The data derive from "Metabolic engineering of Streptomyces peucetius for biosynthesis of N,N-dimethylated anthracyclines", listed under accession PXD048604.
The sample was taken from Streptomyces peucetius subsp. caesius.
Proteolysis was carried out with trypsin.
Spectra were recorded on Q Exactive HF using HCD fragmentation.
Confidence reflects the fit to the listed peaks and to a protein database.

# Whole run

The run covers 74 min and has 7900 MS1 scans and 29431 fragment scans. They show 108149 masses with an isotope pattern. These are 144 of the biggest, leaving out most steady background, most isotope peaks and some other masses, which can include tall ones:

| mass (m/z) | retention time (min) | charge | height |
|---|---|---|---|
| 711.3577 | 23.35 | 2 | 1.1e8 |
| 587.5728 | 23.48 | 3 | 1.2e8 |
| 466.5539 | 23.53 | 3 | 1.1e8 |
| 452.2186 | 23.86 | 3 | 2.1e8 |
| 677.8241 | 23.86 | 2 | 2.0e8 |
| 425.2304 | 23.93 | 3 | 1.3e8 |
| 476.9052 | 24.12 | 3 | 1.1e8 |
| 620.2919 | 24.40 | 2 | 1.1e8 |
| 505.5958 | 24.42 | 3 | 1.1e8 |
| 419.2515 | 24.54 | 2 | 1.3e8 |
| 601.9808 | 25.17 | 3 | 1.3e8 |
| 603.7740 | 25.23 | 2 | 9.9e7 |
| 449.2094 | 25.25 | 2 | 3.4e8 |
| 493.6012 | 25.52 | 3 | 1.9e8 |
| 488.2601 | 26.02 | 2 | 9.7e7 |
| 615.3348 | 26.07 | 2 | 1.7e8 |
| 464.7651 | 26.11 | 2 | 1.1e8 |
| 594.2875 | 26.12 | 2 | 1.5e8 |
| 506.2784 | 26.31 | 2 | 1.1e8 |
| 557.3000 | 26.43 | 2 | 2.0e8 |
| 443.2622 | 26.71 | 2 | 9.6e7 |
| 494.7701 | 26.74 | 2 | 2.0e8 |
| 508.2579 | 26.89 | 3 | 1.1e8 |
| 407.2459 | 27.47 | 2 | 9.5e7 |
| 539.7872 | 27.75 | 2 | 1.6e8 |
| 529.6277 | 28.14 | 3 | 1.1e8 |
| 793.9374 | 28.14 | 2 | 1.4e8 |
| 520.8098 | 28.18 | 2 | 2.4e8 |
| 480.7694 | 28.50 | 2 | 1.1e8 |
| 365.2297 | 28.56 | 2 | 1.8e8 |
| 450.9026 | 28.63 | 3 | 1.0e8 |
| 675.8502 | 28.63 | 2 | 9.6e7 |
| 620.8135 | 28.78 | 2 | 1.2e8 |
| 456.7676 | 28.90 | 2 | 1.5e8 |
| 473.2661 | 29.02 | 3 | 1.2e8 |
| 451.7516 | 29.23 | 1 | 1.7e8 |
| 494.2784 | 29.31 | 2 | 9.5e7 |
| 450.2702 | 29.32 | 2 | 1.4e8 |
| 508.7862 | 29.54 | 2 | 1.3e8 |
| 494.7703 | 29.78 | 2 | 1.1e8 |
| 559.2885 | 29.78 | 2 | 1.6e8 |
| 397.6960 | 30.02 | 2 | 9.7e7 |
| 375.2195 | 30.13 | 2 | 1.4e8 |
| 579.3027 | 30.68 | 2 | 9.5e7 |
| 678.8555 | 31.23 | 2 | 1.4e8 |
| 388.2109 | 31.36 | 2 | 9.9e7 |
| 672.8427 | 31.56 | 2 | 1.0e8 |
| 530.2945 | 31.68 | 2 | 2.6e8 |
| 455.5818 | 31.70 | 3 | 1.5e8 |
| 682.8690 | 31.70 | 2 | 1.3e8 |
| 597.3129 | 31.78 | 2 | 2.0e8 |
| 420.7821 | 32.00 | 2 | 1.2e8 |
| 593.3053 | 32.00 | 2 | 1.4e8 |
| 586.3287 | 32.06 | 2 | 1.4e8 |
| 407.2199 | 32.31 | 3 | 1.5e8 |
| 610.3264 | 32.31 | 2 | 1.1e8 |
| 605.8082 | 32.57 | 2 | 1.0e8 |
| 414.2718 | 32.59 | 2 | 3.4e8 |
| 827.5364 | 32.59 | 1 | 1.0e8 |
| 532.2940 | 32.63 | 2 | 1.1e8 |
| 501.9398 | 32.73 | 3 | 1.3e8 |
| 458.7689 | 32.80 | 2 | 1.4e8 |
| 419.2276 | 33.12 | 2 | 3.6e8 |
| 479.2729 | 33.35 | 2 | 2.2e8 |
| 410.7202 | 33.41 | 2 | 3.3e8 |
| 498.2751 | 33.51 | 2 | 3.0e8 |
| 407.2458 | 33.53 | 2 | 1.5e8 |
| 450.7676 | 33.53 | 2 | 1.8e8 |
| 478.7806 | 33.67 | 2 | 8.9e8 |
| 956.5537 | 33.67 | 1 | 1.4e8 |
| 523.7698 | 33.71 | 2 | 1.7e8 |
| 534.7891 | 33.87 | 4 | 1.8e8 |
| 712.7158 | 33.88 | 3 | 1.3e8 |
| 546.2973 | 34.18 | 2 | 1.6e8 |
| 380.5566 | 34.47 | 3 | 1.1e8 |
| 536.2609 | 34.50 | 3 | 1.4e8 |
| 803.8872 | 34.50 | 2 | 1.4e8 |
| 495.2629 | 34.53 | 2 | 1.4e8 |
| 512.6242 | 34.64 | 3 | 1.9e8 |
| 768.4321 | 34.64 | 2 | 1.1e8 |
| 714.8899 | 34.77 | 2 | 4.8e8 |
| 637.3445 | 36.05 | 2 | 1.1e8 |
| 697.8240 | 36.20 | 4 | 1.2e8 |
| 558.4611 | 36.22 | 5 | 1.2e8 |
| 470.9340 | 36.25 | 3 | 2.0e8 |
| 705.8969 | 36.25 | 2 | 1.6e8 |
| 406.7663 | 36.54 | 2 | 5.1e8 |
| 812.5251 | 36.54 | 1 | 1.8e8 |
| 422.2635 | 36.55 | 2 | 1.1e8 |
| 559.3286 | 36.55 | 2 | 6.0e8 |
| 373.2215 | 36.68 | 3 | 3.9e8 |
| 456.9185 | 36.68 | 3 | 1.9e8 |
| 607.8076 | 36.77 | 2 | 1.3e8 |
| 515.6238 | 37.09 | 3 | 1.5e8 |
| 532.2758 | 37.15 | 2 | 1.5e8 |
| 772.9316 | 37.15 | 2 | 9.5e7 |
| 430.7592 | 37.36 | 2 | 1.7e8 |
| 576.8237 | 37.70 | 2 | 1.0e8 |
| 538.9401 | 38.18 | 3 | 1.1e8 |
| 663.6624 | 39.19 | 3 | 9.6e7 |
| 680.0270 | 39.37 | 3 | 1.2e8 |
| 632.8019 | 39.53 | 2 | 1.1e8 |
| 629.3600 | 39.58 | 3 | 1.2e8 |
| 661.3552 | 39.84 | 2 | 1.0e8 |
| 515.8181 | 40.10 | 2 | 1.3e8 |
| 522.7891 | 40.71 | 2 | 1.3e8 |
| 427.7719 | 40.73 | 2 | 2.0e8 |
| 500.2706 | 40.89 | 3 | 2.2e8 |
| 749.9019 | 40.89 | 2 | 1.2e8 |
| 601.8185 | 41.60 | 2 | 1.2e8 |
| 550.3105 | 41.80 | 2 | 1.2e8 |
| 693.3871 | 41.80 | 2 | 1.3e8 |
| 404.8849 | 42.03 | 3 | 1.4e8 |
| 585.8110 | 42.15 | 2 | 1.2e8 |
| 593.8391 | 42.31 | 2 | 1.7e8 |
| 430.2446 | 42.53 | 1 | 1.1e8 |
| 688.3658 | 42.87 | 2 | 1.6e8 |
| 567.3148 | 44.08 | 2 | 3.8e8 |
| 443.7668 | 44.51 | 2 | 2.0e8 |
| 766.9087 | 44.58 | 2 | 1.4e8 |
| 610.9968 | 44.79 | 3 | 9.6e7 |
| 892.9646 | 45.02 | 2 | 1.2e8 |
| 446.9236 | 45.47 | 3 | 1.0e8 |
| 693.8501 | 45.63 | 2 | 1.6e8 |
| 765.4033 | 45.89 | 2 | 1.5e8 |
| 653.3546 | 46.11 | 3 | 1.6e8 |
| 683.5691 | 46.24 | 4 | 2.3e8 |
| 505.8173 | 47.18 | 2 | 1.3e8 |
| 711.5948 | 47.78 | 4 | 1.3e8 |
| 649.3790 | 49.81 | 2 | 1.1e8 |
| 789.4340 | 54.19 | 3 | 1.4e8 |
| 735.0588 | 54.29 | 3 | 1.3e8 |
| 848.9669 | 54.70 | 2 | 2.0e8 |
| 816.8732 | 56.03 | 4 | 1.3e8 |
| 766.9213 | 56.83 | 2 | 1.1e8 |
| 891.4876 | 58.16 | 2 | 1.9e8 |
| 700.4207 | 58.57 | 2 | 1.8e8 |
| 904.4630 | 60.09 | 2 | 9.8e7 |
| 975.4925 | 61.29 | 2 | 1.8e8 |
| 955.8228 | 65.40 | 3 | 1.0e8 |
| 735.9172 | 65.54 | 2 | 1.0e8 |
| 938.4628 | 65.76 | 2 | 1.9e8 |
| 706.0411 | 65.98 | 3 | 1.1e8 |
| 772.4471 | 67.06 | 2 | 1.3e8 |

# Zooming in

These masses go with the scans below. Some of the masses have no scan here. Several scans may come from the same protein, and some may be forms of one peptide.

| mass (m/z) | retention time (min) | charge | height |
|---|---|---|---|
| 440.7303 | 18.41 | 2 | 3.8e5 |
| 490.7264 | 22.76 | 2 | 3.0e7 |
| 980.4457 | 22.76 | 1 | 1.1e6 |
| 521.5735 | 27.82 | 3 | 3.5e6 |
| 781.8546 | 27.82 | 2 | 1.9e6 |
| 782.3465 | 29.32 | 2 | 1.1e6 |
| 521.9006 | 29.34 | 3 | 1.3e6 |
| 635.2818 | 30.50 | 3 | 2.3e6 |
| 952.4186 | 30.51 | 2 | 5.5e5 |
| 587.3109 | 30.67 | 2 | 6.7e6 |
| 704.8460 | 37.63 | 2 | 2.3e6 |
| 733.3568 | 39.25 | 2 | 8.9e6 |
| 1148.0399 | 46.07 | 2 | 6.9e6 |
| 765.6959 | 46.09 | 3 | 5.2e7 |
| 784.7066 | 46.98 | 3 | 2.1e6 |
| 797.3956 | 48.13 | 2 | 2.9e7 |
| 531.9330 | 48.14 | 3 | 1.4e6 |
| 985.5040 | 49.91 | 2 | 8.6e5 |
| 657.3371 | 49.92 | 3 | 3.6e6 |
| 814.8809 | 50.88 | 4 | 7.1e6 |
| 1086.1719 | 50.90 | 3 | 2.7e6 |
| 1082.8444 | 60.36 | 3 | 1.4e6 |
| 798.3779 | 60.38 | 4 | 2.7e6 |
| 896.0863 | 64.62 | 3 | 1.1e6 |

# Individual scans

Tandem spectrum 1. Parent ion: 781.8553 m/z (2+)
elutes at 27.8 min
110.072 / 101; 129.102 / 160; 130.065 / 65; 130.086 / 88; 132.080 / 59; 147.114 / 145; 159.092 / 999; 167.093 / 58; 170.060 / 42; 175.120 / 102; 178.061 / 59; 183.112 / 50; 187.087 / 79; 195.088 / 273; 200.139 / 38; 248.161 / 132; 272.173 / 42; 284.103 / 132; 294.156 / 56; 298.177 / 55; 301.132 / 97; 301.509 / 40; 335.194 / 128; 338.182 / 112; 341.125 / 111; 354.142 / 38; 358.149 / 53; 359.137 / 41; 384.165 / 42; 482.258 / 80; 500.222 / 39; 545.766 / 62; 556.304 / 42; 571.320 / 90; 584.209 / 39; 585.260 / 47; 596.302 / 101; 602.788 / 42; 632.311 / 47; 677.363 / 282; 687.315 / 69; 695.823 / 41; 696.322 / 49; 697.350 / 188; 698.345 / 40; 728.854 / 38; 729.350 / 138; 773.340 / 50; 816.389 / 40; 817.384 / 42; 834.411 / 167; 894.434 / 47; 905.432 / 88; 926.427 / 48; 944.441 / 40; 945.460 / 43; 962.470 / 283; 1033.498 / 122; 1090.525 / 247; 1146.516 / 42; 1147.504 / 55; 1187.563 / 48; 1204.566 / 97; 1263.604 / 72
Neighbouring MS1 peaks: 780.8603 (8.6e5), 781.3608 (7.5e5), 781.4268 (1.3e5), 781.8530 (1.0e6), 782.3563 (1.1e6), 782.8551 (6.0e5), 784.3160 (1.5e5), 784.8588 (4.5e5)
Peak assignments: 159.092 imm W, 962.470 y9, 1090.525 y11, 697.350 y6, 834.411 y7, 129.102 y1-H2O, 147.114 y1, 248.161 y2, 335.194 y3, 1033.498 y10, 341.125 b3-H2O, 110.072 imm H, 596.302 y5, 1204.566 y12, 130.086 y1-NH3, 905.432 y8, 482.258 y4, 687.315 y13-NH3(2+), 545.766 y11(2+), 358.149 internal WNG, 773.340 parent-NH3(2+), 696.322 y13(2+) M+1, 1187.563 y12-NH3, 945.460 y9-NH3, 602.788 y12(2+), 817.384 y7-NH3, 359.137 b3, 695.823 y13(2+), 816.389 y7-H2O, 944.441 y9-H2O, 500.222 internal HTNF, 584.209 b6-NH3
Top candidate: GDWNGAGAHTNFSTK (firm, 99%)
From: Glutamine synthetase (OGH68_09730, A0ABY6I683)

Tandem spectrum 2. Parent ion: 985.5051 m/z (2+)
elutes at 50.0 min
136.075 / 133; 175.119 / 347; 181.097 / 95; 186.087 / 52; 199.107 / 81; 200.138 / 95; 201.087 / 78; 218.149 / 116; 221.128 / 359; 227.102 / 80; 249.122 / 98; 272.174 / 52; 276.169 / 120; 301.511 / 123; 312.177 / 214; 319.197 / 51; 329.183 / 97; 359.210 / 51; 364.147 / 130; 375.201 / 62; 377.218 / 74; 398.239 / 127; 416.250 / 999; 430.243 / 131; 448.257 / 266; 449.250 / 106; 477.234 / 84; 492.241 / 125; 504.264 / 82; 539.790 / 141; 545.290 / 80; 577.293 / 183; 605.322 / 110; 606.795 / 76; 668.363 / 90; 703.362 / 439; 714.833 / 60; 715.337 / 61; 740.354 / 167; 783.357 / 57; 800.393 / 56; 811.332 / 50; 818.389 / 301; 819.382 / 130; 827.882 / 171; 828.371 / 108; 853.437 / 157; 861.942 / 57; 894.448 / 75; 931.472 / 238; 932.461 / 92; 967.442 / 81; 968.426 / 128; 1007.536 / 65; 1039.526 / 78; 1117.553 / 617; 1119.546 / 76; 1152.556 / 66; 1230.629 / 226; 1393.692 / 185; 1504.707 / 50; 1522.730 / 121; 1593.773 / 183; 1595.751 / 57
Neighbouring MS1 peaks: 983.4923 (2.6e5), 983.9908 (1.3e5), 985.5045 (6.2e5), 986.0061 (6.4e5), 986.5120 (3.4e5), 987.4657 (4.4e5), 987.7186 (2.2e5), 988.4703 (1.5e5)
Peak assignments: 416.250 y4, 1117.553 y10, 703.362 y7, 221.128 a2, 818.389 y8, 448.257 b4, 931.472 y9, 1230.629 y11, 1393.692 y12, 577.293 b5, 1593.773 y14, 740.354 b6, 853.437 b7, 136.075 imm Y, 430.243 b4-H2O, 364.147 internal AEY, 398.239 y4-H2O, 492.241 internal KAEY, 1522.730 y13, 276.169 internal FK, 218.149 y2, 249.122 b2, 329.183 internal KAE, 200.138 y2-H2O, 181.097 internal PT-H2O, 477.234 internal AEYI, 199.107 internal PT, 545.290 y5, 227.102 internal EP, 1039.526 b8, 201.087 internal AE, 377.218 b3, 359.210 b3-H2O, 319.197 y3, 1504.707 y13-H2O
Top candidate: TFKAEYIWIDGTEPTAK (firm, 99%)
From: Glutamine synthetase (OGH68_09730, A0ABY6I683)

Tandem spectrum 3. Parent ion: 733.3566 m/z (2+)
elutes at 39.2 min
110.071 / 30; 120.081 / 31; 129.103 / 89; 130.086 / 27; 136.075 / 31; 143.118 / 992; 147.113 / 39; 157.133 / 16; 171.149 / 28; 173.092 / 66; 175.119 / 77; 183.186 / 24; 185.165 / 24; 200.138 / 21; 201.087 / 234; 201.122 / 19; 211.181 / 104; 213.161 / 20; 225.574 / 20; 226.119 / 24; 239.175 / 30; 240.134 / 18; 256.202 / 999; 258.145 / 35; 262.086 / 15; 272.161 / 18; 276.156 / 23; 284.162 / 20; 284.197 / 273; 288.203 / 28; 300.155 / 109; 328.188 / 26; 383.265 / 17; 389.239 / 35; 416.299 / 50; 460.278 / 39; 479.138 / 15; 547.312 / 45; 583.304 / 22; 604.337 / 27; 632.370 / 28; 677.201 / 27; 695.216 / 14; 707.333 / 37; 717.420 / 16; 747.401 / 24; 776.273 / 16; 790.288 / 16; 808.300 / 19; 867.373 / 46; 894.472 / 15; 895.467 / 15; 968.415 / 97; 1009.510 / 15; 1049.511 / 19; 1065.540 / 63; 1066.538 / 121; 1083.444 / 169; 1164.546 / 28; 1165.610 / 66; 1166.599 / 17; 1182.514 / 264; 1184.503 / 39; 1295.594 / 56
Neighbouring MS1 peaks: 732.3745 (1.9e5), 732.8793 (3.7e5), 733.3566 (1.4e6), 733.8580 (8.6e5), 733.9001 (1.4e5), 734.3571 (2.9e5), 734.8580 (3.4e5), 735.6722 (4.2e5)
Peak assignments: 256.202 a2, 143.118 a1, 284.197 b2, 1182.514 y10, 1083.444 y9, 968.415 y8, 129.103 y1-H2O, 1295.594 y11, 867.373 y7, 547.312 y5, 460.278 y4, 147.113 y1, 707.333 y6, 389.239 y3, 258.145 y2-H2O, 130.086 y1-NH3, 328.188 internal LVD, 185.165 internal LV-CO, 276.156 y2, 213.161 internal LV, 272.161 internal SAL, 383.265 b3, 262.086 internal TC[+57.0215], 479.138 internal C[+57.0215]C[+57.0215]SA
Top candidate: [+57.0215]-LLVDTC[+57.0215]C[+57.0215]SALEK (good, 85%)
From: Glutamine synthetase (OGH68_09730, A0ABY6I683)

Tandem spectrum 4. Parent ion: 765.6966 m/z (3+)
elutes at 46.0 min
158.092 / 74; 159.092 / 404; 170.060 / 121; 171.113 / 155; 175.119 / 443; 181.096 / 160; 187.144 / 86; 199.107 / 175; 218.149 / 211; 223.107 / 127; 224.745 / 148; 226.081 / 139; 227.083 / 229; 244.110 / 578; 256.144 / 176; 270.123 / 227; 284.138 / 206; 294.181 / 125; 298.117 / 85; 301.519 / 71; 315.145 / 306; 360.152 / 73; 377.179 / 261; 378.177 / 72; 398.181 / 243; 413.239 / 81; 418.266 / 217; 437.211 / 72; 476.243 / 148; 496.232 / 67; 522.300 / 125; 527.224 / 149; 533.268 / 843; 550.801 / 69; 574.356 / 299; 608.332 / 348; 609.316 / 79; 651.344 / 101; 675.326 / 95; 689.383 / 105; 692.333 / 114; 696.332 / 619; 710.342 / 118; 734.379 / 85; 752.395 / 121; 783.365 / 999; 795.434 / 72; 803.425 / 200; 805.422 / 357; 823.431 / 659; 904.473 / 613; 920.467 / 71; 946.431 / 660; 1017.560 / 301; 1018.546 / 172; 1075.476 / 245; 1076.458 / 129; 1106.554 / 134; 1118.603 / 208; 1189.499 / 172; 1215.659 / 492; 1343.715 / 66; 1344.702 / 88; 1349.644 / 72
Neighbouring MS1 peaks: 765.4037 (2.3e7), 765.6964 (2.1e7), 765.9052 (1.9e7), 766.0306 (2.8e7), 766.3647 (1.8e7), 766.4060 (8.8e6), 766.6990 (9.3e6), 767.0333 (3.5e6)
Peak assignments: 783.365 y7, 533.268 y5, 946.431 y8, 823.431 b8, 696.332 y6, 175.119 y1, 159.092 imm W, 805.422 b8-H2O, 377.179 y3, 1075.476 y9, 398.181 internal PWN, 284.138 internal PW, 256.144 internal PW-CO, 1189.499 y10, 171.113 internal GL, 527.224 internal PWNE, 476.243 y4, 1106.554 b10, 522.300 b5, 752.395 b7, 651.344 b6, 675.326 b12(2+), 187.144 a2, 734.379 b7-H2O, 158.092 y1-NH3, 360.152 y3-NH3, 437.211 internal GLHE, 1349.644 b12, 795.434 a8, 920.467 b9
Top candidate: LTGLHETAPWNEYSYGVSDR (firm, 99%)
From: Glutamine synthetase (OGH68_09730, A0ABY6I683)

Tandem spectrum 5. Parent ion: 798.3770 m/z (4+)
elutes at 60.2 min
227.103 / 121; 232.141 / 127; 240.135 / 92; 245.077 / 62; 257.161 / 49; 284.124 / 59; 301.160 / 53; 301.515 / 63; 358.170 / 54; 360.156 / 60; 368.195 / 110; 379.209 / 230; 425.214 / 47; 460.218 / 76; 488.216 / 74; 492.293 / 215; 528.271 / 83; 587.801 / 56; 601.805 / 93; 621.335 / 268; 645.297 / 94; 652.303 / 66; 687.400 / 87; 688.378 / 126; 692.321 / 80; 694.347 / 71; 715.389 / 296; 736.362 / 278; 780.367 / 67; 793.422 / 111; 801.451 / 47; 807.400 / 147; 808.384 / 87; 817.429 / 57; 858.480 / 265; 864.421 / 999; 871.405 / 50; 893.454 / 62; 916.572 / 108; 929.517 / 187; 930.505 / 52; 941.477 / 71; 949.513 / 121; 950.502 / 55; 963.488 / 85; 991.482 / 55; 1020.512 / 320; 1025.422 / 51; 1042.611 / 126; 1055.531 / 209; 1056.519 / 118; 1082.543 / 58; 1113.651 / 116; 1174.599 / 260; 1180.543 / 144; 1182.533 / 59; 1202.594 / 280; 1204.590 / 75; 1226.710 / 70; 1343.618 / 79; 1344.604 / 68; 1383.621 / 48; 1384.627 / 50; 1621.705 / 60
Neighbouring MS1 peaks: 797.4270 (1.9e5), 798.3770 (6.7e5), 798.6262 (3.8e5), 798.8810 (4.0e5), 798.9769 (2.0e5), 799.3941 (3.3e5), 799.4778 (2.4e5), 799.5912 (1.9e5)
Peak assignments: 864.421 y8, 1020.512 y10, 715.389 b7, 1202.594 b12, 736.362 y6, 621.335 y5, 1174.599 a12, 379.209 y3, 492.293 y4, 1055.531 b11, 807.400 y7, 1180.543 y11, 232.141 y2, 227.103 internal PE, 368.195 internal PAAQ, 601.805 b12(2+), 240.135 internal PAA, 963.488 y9, 528.271 b11(2+), 488.216 internal PEGGF, 941.477 b9, 245.077 internal DE, 284.124 internal PEG, 301.160 b3, 425.214 internal PAAQG
Top candidate: GSRPLGFPEGGFPAAQGGYYC[+57.0215]GVGADEIFGR isolated at M+1 (good, 85%); else GSRPLGFPEGGFPAAQ[+0.9840]GGYYC[+57.0215]GVGADEIFGR (speculative, 10%)
Either deamidation, or the instrument picked a heavier isotope.
From: Glutamine synthetase (OGH68_09730, A0ABY6I683)

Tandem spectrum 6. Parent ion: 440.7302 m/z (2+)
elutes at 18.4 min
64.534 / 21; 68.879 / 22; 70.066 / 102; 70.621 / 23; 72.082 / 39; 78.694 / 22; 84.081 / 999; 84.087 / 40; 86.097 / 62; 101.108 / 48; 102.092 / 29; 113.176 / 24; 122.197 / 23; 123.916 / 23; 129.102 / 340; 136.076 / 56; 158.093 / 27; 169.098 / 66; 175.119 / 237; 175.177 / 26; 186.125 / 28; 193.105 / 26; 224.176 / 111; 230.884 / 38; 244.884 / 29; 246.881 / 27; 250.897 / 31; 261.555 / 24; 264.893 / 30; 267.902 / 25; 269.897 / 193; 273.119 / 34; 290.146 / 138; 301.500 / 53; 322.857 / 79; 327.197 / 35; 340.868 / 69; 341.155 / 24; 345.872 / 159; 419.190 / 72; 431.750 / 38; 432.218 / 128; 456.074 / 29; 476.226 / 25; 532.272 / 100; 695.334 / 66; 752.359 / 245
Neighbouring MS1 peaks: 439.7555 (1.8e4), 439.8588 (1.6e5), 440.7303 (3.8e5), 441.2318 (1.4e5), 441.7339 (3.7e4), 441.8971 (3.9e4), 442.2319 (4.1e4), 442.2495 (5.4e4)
Peak assignments: 84.081 imm K-NH3, 752.359 y6, 175.119 y1, 290.146 y2, 432.218 parent-NH3(2+), 532.272 y4, 419.190 y3, 695.334 y5, 169.098 b2-NH3, 86.097 imm L/I, 136.076 imm Y, 101.108 a1, 273.119 y2-NH3, 186.125 b2, 158.093 y1-NH3
Top candidate: KGYIEDR (firm, 99%)
From: Glutamine synthetase (OGH68_09730, A0ABY6I683)

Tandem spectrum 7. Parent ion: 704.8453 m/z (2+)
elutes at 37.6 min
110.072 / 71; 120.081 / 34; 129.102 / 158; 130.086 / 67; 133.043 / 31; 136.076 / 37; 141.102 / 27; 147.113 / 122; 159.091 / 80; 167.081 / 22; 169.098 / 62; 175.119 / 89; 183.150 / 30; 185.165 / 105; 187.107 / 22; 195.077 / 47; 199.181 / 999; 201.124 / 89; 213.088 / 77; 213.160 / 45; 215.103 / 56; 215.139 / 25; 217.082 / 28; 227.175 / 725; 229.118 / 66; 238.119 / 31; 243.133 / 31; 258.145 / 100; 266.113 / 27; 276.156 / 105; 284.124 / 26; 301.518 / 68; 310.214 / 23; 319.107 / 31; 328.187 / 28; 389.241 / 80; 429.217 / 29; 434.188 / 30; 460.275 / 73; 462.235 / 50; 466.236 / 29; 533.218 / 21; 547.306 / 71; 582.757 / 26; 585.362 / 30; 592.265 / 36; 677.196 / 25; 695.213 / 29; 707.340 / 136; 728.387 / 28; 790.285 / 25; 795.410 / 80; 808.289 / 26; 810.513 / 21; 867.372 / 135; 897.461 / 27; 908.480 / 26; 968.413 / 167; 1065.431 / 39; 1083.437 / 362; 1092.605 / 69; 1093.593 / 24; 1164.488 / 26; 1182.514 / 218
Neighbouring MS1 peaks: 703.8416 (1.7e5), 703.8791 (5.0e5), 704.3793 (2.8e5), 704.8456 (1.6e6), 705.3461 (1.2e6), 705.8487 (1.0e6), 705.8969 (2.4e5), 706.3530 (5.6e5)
Against scan 3, the neutral mass is about 57.02 Da lighter. The peaks in common include that scan's y3, y4, y5, y6, y7, y8, y9 and y10. Shifted by that mass: scan 3's b2 to 227.175.
Peak assignments: 199.181 a2, 227.175 b2, 1083.437 y9, 1182.514 y10, 968.413 y8, 129.102 y1-H2O, 707.340 y6, 867.372 y7, 147.113 y1, 185.165 internal LV-CO, 276.156 y2, 258.145 y2-H2O, 389.241 y3, 460.275 y4, 547.306 y5, 130.086 y1-NH3, 215.103 internal VD, 213.160 internal LV, 1065.431 y9-H2O, 319.107 internal C[+57.0215]SA, 243.133 internal LE, 133.043 imm C(cam), 434.188 y7(2+), 328.187 internal LVD, 217.082 internal DT, 1164.488 y10-H2O, 582.757 y10-H2O(2+), 215.139 internal LE-CO, 187.107 internal VD-CO, 533.218 y9-H2O(2+)
Top candidate: LLVDTC[+57.0215]C[+57.0215]SALEK (firm, 99%)
From: Glutamine synthetase (OGH68_09730, A0ABY6I683)

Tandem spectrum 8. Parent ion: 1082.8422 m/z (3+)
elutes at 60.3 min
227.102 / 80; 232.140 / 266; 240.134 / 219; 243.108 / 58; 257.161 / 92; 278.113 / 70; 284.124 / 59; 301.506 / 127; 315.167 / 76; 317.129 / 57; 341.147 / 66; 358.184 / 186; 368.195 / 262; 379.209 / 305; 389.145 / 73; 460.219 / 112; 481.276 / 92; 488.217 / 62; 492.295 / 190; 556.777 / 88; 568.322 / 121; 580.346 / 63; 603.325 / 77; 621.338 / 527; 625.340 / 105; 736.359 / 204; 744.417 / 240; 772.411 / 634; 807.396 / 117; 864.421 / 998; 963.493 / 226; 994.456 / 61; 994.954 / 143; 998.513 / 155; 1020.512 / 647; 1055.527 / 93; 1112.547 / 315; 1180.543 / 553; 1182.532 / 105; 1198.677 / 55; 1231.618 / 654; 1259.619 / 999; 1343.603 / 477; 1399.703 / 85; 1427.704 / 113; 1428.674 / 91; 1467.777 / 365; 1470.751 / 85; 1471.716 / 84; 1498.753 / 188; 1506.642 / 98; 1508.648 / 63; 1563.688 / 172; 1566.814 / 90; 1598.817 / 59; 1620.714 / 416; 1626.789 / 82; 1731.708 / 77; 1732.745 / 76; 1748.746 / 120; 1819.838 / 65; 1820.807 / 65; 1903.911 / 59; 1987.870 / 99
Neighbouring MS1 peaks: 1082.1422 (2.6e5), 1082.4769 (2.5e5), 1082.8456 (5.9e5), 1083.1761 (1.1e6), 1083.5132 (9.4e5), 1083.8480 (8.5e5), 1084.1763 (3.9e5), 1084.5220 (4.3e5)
Peak assignments: 1259.619 b12, 864.421 y8, 1231.618 a12, 1020.512 y10, 772.411 b7, 1180.543 y11, 621.338 y5, 1343.603 y12, 1620.714 y15, 1112.547 b11, 379.209 y3, 232.140 y2, 368.195 internal PAAQ, 744.417 a7, 963.493 y9, 240.134 internal PAA, 736.359 y6, 492.295 y4, 1498.753 b15, 358.184 b3, 1563.688 y14, 998.513 b9, 994.954 y19(2+) M+1, 568.322 b5, 1748.746 y16, 807.396 y7, 1427.704 b14, 625.340 b6, 1987.870 y19, 1055.527 b10, 556.777 b11(2+), 1399.703 a14, 1470.751 a15, 1626.789 b16, 227.102 internal PE, 603.325 y5-H2O, 278.113 internal GGY, 341.147 internal PEGG, 1819.838 y17, 488.217 internal PEGGF, 994.456 y19(2+), 1903.911 b19, 284.124 internal PEG, 1598.817 a16, 243.108 internal QGG, 317.129 internal C[+57.0215]GV
Top candidate: [+57.0215]-GSRPLGFPEGGFPAAQGGYYC[+57.0215]GVGADEIFGR (fair, 70%)
From: Glutamine synthetase (OGH68_09730, A0ABY6I683), if the peptide is right

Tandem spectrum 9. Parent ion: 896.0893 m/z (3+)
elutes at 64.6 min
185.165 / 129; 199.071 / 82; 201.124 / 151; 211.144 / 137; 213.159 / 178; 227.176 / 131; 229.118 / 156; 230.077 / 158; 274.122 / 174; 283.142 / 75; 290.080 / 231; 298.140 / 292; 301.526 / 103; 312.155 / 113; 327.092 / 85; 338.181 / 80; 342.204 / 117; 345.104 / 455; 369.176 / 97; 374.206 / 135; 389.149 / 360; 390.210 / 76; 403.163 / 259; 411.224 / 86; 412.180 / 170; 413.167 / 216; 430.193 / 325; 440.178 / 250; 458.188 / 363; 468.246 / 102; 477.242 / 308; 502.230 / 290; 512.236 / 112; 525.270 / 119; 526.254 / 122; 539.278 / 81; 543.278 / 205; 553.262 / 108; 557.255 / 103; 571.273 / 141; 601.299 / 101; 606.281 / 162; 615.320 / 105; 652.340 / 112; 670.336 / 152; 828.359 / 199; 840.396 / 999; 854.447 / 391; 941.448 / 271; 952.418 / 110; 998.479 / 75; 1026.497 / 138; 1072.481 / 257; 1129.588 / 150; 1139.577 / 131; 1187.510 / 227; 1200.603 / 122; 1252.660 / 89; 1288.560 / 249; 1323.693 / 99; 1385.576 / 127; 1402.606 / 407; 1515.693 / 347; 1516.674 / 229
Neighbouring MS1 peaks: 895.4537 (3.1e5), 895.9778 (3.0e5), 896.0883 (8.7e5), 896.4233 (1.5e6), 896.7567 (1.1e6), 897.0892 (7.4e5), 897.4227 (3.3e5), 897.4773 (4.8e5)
Peak assignments: 840.396 y7, 345.104 b4, 1402.606 y12, 458.188 b5, 389.149 internal C[+57.0215]EV, 1515.693 y13, 430.193 a5, 477.242 y4, 502.230 internal VLC[+57.0215]E, 941.448 y8, 403.163 internal LC[+57.0215]E, 440.178 b5-H2O, 1288.560 y11, 290.080 internal C[+57.0215]E, 1187.510 y10, 543.278 a6, 213.159 internal LV, 274.122 internal LC[+57.0215], 606.281 y5, 230.077 b3, 229.118 internal DI, 670.336 b7, 201.124 internal DI-CO, 571.273 b6, 227.176 internal IL, 185.165 internal LV-CO, 1385.576 y12-NH3, 342.204 internal DIL, 952.418 y16(2+), 553.262 b6-H2O, 327.092 b4-H2O, 390.210 y3
Top candidate: GGDDILVLC[+57.0215]EVLNTDMTPHESNTR (firm, 99%)
From: Glutamine synthetase (OGH68_09730, A0ABY6I683)

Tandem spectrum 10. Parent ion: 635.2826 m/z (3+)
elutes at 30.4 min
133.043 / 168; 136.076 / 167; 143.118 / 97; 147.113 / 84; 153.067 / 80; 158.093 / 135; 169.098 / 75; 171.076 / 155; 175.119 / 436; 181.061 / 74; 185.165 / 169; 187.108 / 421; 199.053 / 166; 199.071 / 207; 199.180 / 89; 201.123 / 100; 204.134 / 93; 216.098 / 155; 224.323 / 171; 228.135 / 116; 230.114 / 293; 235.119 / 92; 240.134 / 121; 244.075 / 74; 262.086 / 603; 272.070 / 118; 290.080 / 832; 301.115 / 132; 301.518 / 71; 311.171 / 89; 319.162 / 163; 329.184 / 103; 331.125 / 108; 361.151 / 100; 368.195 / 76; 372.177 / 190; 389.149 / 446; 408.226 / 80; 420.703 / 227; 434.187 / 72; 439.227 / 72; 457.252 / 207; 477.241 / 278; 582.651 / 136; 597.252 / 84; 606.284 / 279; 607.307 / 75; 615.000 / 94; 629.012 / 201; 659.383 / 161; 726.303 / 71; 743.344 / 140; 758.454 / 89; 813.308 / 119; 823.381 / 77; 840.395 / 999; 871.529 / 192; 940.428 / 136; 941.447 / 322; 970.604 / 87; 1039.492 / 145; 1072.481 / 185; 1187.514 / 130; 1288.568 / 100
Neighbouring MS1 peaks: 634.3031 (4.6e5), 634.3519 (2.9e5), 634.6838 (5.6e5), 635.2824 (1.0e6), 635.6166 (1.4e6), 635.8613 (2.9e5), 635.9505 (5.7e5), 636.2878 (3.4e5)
Compared with scan 9, this peptide measures about 782.42 Da lighter. Recurring here: scan 9's y4, y5, y7, y8, y10 and y11.
Peak assignments: 840.395 y7, 290.080 b2, 262.086 a2, 389.149 b3, 175.119 y1, 941.447 y8, 606.284 y5, 477.241 y4, 420.703 y7(2+), 372.177 y6(2+), 1072.481 y9, 133.043 a1, 216.098 internal NT, 743.344 y6, 158.093 y1-NH3, 1187.514 y10, 272.070 b2-H2O, 228.135 internal LN, 331.125 internal NTD, 329.184 internal LNT, 361.151 a3, 1288.568 y11, 235.119 internal PH, 311.171 internal LNT-H2O
Top candidate: C[+57.0215]EVLNTDMTPHESNTR (firm, 99%)
From: Glutamine synthetase (OGH68_09730, A0ABY6I683)

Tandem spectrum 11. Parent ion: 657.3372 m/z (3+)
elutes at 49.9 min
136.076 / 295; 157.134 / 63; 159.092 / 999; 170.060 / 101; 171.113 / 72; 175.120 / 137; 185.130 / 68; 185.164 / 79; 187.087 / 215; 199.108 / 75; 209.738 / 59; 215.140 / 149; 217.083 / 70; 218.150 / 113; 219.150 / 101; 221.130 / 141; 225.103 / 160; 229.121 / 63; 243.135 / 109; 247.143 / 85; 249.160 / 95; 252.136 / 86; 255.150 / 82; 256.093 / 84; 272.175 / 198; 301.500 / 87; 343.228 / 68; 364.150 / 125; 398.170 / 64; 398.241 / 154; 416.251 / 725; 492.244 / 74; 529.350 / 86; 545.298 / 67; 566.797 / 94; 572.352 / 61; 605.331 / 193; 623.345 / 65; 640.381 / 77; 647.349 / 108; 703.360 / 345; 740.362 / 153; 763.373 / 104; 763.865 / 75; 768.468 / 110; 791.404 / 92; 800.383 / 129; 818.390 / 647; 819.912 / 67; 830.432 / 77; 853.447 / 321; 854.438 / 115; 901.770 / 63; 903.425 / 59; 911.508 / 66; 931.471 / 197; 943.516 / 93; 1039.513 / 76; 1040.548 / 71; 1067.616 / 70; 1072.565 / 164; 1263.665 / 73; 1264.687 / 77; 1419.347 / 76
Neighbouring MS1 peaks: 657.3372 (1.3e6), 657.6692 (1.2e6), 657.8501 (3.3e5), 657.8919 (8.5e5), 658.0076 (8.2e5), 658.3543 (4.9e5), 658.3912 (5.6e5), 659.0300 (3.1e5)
The same neutral mass as scan 2, in a different charge state and at about the same time. The peaks in common include that scan's b6, b7, y2, y4, y5, y7, y8 and y9.
Peak assignments: 159.092 imm W, 416.251 y4, 818.390 y8, 703.360 y7, 853.447 b7, 136.076 imm Y, 931.471 y9, 398.241 y4-H2O, 740.362 b6, 221.130 a2, 800.383 y8-H2O, 364.150 internal AEY, 218.150 y2, 199.108 internal PT, 492.244 internal KAEY, 171.113 internal PT-CO, 545.298 y5, 229.121 internal ID
Top candidate: TFKAEYIWIDGTEPTAK (firm, 99%)
From: Glutamine synthetase (OGH68_09730, A0ABY6I683)

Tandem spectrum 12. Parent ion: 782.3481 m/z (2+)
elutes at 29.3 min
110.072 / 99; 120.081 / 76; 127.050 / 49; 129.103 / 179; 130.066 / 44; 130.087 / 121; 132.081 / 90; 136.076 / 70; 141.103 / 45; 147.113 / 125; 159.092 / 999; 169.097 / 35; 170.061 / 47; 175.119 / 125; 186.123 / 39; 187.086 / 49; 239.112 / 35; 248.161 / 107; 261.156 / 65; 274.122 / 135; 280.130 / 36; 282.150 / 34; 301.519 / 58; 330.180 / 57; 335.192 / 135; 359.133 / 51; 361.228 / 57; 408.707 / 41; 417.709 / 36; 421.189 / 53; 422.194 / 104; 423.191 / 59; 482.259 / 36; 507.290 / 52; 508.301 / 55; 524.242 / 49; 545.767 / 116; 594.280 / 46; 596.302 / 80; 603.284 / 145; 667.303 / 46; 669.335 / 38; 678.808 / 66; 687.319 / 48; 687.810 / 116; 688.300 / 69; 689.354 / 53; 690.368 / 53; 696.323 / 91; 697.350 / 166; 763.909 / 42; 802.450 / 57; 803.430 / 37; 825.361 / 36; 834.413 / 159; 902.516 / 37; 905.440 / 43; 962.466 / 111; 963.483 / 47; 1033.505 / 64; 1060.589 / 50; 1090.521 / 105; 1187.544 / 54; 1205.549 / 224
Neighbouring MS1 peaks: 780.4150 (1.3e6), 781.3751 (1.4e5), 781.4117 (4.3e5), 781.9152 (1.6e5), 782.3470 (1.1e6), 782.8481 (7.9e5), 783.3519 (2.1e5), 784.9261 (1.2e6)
Compared with scan 1, the neutral mass is about 0.99 Da heavier. Shared peaks include that scan's y5, y6, y7, y8, y9, y10, y11 and y11(2+). Moved by the same mass, divided by the ion's charge: scan 1's y12 to 1205.549, y12(2+) to 603.284, y13(2+) to 696.323.
Peak assignments: 159.092 imm W, 1205.549 y12, 129.103 y1-H2O, 697.350 y6, 834.413 y7, 603.284 y12(2+), 335.192 y3, 147.113 y1, 130.087 y1-NH3, 687.810 y13-NH3(2+), 545.767 y11(2+), 962.466 y9, 248.161 y2, 1090.521 y11, 110.072 imm H, 696.323 y13(2+), 596.302 y5, 120.081 imm F, 1033.505 y10, 1187.544 y12-H2O, 359.133 b3, 687.319 y13-H2O(2+), 594.280 y12-H2O(2+), 905.440 y8, 408.707 y7-H2O(2+), 417.709 y7(2+), 482.259 y4, 239.112 internal HT
Top candidate: GDWN[+0.9840]GAGAHTNFSTK (good, 90%)
From: Glutamine synthetase (OGH68_09730, A0ABY6I683)

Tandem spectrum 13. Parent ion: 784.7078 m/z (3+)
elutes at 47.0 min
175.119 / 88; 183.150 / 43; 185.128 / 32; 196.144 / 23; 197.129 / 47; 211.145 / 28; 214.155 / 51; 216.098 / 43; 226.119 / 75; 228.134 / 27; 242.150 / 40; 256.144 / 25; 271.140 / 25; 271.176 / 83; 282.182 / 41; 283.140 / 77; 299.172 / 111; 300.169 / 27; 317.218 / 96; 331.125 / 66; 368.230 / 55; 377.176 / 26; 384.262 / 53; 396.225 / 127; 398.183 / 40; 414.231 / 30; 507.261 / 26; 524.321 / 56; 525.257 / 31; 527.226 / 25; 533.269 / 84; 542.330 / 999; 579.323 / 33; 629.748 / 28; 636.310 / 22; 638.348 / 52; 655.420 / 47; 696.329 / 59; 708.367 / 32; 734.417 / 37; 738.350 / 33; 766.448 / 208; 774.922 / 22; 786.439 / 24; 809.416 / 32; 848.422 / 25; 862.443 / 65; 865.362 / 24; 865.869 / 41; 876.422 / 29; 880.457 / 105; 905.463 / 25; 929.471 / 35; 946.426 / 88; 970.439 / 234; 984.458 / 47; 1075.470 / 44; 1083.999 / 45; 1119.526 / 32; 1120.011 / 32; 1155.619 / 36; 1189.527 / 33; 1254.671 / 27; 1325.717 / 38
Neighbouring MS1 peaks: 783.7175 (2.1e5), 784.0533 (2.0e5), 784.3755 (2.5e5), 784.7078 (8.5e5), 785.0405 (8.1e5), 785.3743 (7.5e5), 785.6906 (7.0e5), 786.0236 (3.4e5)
Peak assignments: 880.457 b8, 946.426 y8, 175.119 y1, 533.269 y5, 862.443 b8-H2O, 696.329 y6, 197.129 b2-H2O, 1075.470 y9, 579.323 b5, 1189.527 y10, 1120.011 y19(2+), 708.367 b6, 809.416 b7, 377.176 y3
Top candidate: LTGLH[+57.0215]ETAPWNEYSYGVSDR (speculative, 30%); else [+57.0215]-LTGLHETAPWNEYSYGVSDR (speculative, 5%)
The doubt is over which residue is modified.
From: Glutamine synthetase (OGH68_09730, A0ABY6I683), if the peptide is right

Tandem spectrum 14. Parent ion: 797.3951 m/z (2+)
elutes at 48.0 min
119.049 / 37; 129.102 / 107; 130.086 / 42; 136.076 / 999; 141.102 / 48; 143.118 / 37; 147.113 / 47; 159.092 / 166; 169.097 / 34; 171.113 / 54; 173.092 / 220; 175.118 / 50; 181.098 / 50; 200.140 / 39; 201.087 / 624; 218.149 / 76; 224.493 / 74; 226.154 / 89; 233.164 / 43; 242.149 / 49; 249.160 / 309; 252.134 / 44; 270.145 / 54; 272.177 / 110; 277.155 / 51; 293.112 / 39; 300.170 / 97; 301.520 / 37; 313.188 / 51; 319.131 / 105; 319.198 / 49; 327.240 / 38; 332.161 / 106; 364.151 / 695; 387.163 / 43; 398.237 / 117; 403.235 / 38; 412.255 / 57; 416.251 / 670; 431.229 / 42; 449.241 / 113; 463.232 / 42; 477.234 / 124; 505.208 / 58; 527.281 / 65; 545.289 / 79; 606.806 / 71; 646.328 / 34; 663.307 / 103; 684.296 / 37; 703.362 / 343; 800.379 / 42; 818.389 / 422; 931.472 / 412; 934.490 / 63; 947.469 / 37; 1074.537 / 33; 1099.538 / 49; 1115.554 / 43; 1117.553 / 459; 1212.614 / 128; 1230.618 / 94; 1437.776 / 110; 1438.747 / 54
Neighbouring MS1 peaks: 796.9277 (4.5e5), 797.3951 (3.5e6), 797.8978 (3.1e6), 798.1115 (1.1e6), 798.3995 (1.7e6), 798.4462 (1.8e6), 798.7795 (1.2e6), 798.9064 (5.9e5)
Compared with scan 11, this peptide measures about 376.21 Da lighter. The peaks in common include that scan's y2, y4, y5, y7, y8 and y9. Moved by the same mass: scan 11's b6 to 364.151 (b3 here), b7 to 477.234 (b4 here).
Peak assignments: 136.076 imm Y, 364.151 b3, 416.251 y4, 201.087 b2, 1117.553 y10, 818.389 y8, 931.472 y9, 703.362 y7, 249.160 internal YI-CO, 173.092 a2, 159.092 imm W, 1212.614 y11-H2O, 477.234 b4, 398.237 y4-H2O, 449.241 a4, 272.177 internal IW-CO, 129.102 y1-H2O, 663.307 b5, 300.170 internal IW, 545.289 y5, 218.149 y2, 527.281 y5-H2O, 270.145 internal PTA, 277.155 internal YI, 1099.538 y10-H2O, 319.198 y3, 147.113 y1, 252.134 internal PTA-H2O, 463.232 internal YIW, 800.379 y8-H2O, 130.086 y1-NH3, 200.140 y2-H2O, 293.112 internal EY
Top candidate: AEYIWIDGTEPTAK (firm, 99%)
From: Glutamine synthetase (OGH68_09730, A0ABY6I683)

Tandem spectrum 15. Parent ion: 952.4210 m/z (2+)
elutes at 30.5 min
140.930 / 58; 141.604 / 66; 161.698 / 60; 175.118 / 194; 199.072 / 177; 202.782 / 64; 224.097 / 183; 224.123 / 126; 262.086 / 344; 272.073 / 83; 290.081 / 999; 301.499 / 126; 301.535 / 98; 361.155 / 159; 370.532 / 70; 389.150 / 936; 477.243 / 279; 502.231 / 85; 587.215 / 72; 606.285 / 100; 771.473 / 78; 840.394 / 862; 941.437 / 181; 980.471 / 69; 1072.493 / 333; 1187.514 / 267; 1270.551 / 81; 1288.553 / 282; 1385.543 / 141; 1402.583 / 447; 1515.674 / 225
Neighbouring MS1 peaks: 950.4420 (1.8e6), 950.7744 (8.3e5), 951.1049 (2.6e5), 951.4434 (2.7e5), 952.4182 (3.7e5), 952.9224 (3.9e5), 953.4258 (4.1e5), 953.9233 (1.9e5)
The same neutral mass as scan 10, at another charge and at about the same time. Recurring here: scan 10's y1, y4, y5, y7, y8, y9, y10 and y11.
Peak assignments: 290.081 b2, 389.150 b3, 840.394 y7, 1402.583 y12, 262.086 a2, 1072.493 y9, 1288.553 y11, 477.243 y4, 1187.514 y10, 1515.674 y13, 175.118 y1, 941.437 y8, 361.155 a3, 606.285 y5, 502.231 b4, 272.073 b2-H2O, 1270.551 y11-H2O
Top candidate: C[+57.0215]EVLNTDMTPHESNTR (firm, 99%)
From: Glutamine synthetase (OGH68_09730, A0ABY6I683)

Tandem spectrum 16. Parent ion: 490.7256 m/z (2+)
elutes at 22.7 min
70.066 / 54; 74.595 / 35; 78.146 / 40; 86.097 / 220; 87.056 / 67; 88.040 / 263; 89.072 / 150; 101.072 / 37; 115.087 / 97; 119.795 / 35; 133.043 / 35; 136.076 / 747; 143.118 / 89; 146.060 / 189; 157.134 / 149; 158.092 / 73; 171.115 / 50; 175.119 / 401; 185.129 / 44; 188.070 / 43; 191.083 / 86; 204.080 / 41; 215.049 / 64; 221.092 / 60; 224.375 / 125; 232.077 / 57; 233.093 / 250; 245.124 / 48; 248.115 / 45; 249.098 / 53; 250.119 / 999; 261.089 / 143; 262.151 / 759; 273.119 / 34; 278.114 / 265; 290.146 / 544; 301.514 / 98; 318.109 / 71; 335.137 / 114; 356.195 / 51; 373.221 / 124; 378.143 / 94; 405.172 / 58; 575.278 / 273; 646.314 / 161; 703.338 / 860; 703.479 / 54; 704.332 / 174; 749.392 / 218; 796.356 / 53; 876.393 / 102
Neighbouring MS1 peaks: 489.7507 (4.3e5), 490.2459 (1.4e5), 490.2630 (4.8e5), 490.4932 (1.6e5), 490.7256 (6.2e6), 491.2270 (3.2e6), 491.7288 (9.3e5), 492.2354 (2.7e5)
Peak assignments: 250.119 a2, 703.338 y7, 136.076 imm Y, 290.146 y2, 175.119 y1, 575.278 y5, 278.114 b2, 88.040 imm D, 86.097 imm L/I, 646.314 y6, 261.089 b2-NH3, 335.137 b3, 143.118 internal GI-CO, 158.092 y1-NH3, 318.109 b3-NH3, 87.056 a1, 221.092 internal YG, 405.172 y3, 171.115 internal GI, 273.119 y2-NH3
Top candidate: NYGAGIDDR (firm, 99%)
From: Glutamine synthetase (OGH68_09730, A0ABY6I683)

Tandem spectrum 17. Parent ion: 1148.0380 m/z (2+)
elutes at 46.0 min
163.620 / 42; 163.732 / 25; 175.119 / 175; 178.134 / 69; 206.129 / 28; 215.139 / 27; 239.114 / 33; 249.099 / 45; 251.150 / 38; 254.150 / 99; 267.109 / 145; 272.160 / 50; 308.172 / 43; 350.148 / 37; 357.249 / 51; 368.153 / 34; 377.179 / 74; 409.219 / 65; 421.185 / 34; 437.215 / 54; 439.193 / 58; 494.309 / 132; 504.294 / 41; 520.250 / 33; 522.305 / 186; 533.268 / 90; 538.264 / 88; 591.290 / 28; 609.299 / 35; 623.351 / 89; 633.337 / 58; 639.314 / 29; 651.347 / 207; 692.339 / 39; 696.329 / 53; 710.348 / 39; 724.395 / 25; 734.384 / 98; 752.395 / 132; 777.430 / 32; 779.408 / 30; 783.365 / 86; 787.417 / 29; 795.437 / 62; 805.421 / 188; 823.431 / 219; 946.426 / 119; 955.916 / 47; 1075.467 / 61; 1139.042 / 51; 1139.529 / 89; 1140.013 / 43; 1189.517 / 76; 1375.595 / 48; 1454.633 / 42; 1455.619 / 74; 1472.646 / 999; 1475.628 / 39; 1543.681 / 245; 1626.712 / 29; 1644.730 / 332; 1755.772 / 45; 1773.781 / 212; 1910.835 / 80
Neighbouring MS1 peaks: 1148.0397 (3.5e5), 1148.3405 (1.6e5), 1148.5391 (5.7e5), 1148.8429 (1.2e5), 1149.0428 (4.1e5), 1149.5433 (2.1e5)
The same neutral mass as scan 4, in a different charge state and at about the same time. Shared peaks include scan 4's y1, y3, y5, y6, y7, y8, y9 and y10.
Peak assignments: 1472.646 y12, 1644.730 y14, 1543.681 y13, 823.431 b8, 1773.781 y15, 651.347 b6, 805.421 b8-H2O, 522.305 b5, 175.119 y1, 267.109 internal HE, 494.309 a5, 752.395 b7, 946.426 y8, 254.150 b3-H2O, 734.384 b7-H2O, 533.268 y5, 1139.529 parent-NH3(2+), 623.351 a6, 783.365 y7, 1910.835 y16, 1189.517 y10, 377.179 y3, 1455.619 y12-NH3, 409.219 internal TGLH, 795.437 a8, 1075.467 y9, 633.337 b6-H2O, 439.193 internal HETA, 437.215 internal GLHE, 696.329 y6, 1139.042 parent-H2O(2+), 272.160 b3, 1375.595 y11, 955.916 y16(2+), 249.099 internal HE-H2O, 1755.772 y15-H2O, 308.172 internal GLH, 1454.633 y12-H2O, 504.294 b5-H2O, 251.150 internal LH, 239.114 internal HE-CO, 1626.712 y14-H2O, 215.139 b2, 724.395 a7
Top candidate: LTGLHETAPWNEYSYGVSDR (firm, 99%)
From: Glutamine synthetase (OGH68_09730, A0ABY6I683)

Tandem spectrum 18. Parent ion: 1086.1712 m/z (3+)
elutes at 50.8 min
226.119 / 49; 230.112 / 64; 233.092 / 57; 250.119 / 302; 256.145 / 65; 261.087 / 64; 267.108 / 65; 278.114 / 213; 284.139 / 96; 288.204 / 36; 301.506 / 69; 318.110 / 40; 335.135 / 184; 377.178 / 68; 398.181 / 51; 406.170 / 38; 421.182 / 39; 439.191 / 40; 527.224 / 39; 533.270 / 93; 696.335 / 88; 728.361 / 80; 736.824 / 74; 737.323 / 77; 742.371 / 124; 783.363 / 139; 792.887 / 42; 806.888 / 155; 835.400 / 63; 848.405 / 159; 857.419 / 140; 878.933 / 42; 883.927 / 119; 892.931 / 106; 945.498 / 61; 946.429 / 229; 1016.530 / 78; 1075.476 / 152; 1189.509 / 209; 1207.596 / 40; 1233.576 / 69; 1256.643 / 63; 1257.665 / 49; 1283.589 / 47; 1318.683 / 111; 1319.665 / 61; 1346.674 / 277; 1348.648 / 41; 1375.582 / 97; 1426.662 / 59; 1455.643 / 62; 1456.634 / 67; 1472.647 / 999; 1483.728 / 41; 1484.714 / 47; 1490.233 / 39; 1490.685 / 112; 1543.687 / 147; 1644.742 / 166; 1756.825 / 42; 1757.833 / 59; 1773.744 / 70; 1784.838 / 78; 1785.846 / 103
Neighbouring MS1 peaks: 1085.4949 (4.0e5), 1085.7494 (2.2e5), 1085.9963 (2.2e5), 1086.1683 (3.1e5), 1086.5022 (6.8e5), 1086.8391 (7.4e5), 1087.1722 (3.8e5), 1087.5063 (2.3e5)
Compared with scan 4, this peptide measures about 961.42 Da heavier. The peaks in common include that scan's y3, y5, y6, y7, y8, y9 and y10. Moved by the same mass: scan 4's b5 to 1483.728 (b14 here), b8 to 1784.838 (b17 here).
Peak assignments: 1472.647 y12, 250.119 a2, 1346.674 b13, 946.429 y8, 278.114 b2, 1189.509 y10, 335.135 b3, 1644.742 y14, 848.405 b16-H2O(2+), 806.888 b15(2+), 1075.476 y9, 1543.687 y13, 857.419 b16(2+), 783.363 y7, 742.371 b14(2+), 883.927 b17-H2O(2+), 1318.683 a13, 892.931 b17(2+), 1785.846 b17 M+1, 1375.582 y11, 284.139 internal PW, 533.270 y5, 696.335 y6, 1784.838 b17, 737.323 y12(2+) M+1, 736.824 y12(2+), 1773.744 y15, 1233.576 b12, 377.178 y3, 256.145 internal PW-CO, 267.108 internal HE, 261.087 b2-NH3, 230.112 y4-NH3(2+), 1455.643 y12-NH3, 398.181 internal PWN, 1283.589 y22(2+), 1483.728 b14, 439.191 internal HETA, 318.110 b3-NH3, 527.224 internal PWNE, 406.170 b4
Top candidate: NYGAGIDDRLTGLHETAPWNEYSYGVSDR (firm, 99%)
From: Glutamine synthetase (OGH68_09730, A0ABY6I683)

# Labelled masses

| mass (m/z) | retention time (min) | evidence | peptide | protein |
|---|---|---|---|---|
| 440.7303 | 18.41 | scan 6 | KGYIEDR | Glutamine synthetase (A0ABY6I683) |
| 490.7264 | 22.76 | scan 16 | NYGAGIDDR | Glutamine synthetase (A0ABY6I683) |
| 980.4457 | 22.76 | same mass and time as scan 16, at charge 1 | NYGAGIDDR | Glutamine synthetase (A0ABY6I683) |
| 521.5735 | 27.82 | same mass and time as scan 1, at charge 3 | GDWNGAGAHTNFSTK | Glutamine synthetase (A0ABY6I683) |
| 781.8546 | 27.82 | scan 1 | GDWNGAGAHTNFSTK | Glutamine synthetase (A0ABY6I683) |
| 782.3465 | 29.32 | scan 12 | GDWN[+0.9840]GAGAHTNFSTK | Glutamine synthetase (A0ABY6I683) |
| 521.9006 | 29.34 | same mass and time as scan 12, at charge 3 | GDWN[+0.9840]GAGAHTNFSTK | Glutamine synthetase (A0ABY6I683) |
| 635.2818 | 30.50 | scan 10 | C[+57.0215]EVLNTDMTPHESNTR | Glutamine synthetase (A0ABY6I683) |
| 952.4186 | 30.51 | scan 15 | C[+57.0215]EVLNTDMTPHESNTR | Glutamine synthetase (A0ABY6I683) |
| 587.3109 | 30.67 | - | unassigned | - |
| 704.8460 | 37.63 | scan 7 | LLVDTC[+57.0215]C[+57.0215]SALEK | Glutamine synthetase (A0ABY6I683) |
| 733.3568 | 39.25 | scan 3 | [+57.0215]-LLVDTC[+57.0215]C[+57.0215]SALEK | Glutamine synthetase (A0ABY6I683) |
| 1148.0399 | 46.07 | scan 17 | LTGLHETAPWNEYSYGVSDR | Glutamine synthetase (A0ABY6I683) |
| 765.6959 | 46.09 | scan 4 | LTGLHETAPWNEYSYGVSDR | Glutamine synthetase (A0ABY6I683) |
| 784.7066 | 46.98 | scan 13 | LTGLH[+57.0215]ETAPWNEYSYGVSDR (only a guess) | Glutamine synthetase (A0ABY6I683), if the peptide is right |
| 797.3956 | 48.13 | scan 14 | AEYIWIDGTEPTAK | Glutamine synthetase (A0ABY6I683) |
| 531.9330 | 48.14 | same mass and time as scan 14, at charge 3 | AEYIWIDGTEPTAK | Glutamine synthetase (A0ABY6I683) |
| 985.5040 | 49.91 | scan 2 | TFKAEYIWIDGTEPTAK | Glutamine synthetase (A0ABY6I683) |
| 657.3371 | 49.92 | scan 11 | TFKAEYIWIDGTEPTAK | Glutamine synthetase (A0ABY6I683) |
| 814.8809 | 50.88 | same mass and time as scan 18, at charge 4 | NYGAGIDDRLTGLHETAPWNEYSYGVSDR | Glutamine synthetase (A0ABY6I683) |
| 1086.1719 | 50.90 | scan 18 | NYGAGIDDRLTGLHETAPWNEYSYGVSDR | Glutamine synthetase (A0ABY6I683) |
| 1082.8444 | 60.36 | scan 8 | [+57.0215]-GSRPLGFPEGGFPAAQGGYYC[+57.0215]GVGADEIFGR (uncertain) | Glutamine synthetase (A0ABY6I683), if the peptide is right |
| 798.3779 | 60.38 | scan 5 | GSRPLGFPEGGFPAAQGGYYC[+57.0215]GVGADEIFGR isolated at M+1 | Glutamine synthetase (A0ABY6I683) |
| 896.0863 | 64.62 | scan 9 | GGDDILVLC[+57.0215]EVLNTDMTPHESNTR | Glutamine synthetase (A0ABY6I683) |

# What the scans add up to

- Scans 1, 2, 3, 4, 5, 6, 7, 9, 10, 11, 12, 14, 15, 16, 17 and 18: 11 peptides of Glutamine synthetase (OGH68_09730, A0ABY6I683). These scans cover residues 2-18, 70-93, 121-151, 223-237, 265-293, 308-314 and 328-339 of its 343 residues. Scans 8 and 13 may belong here too.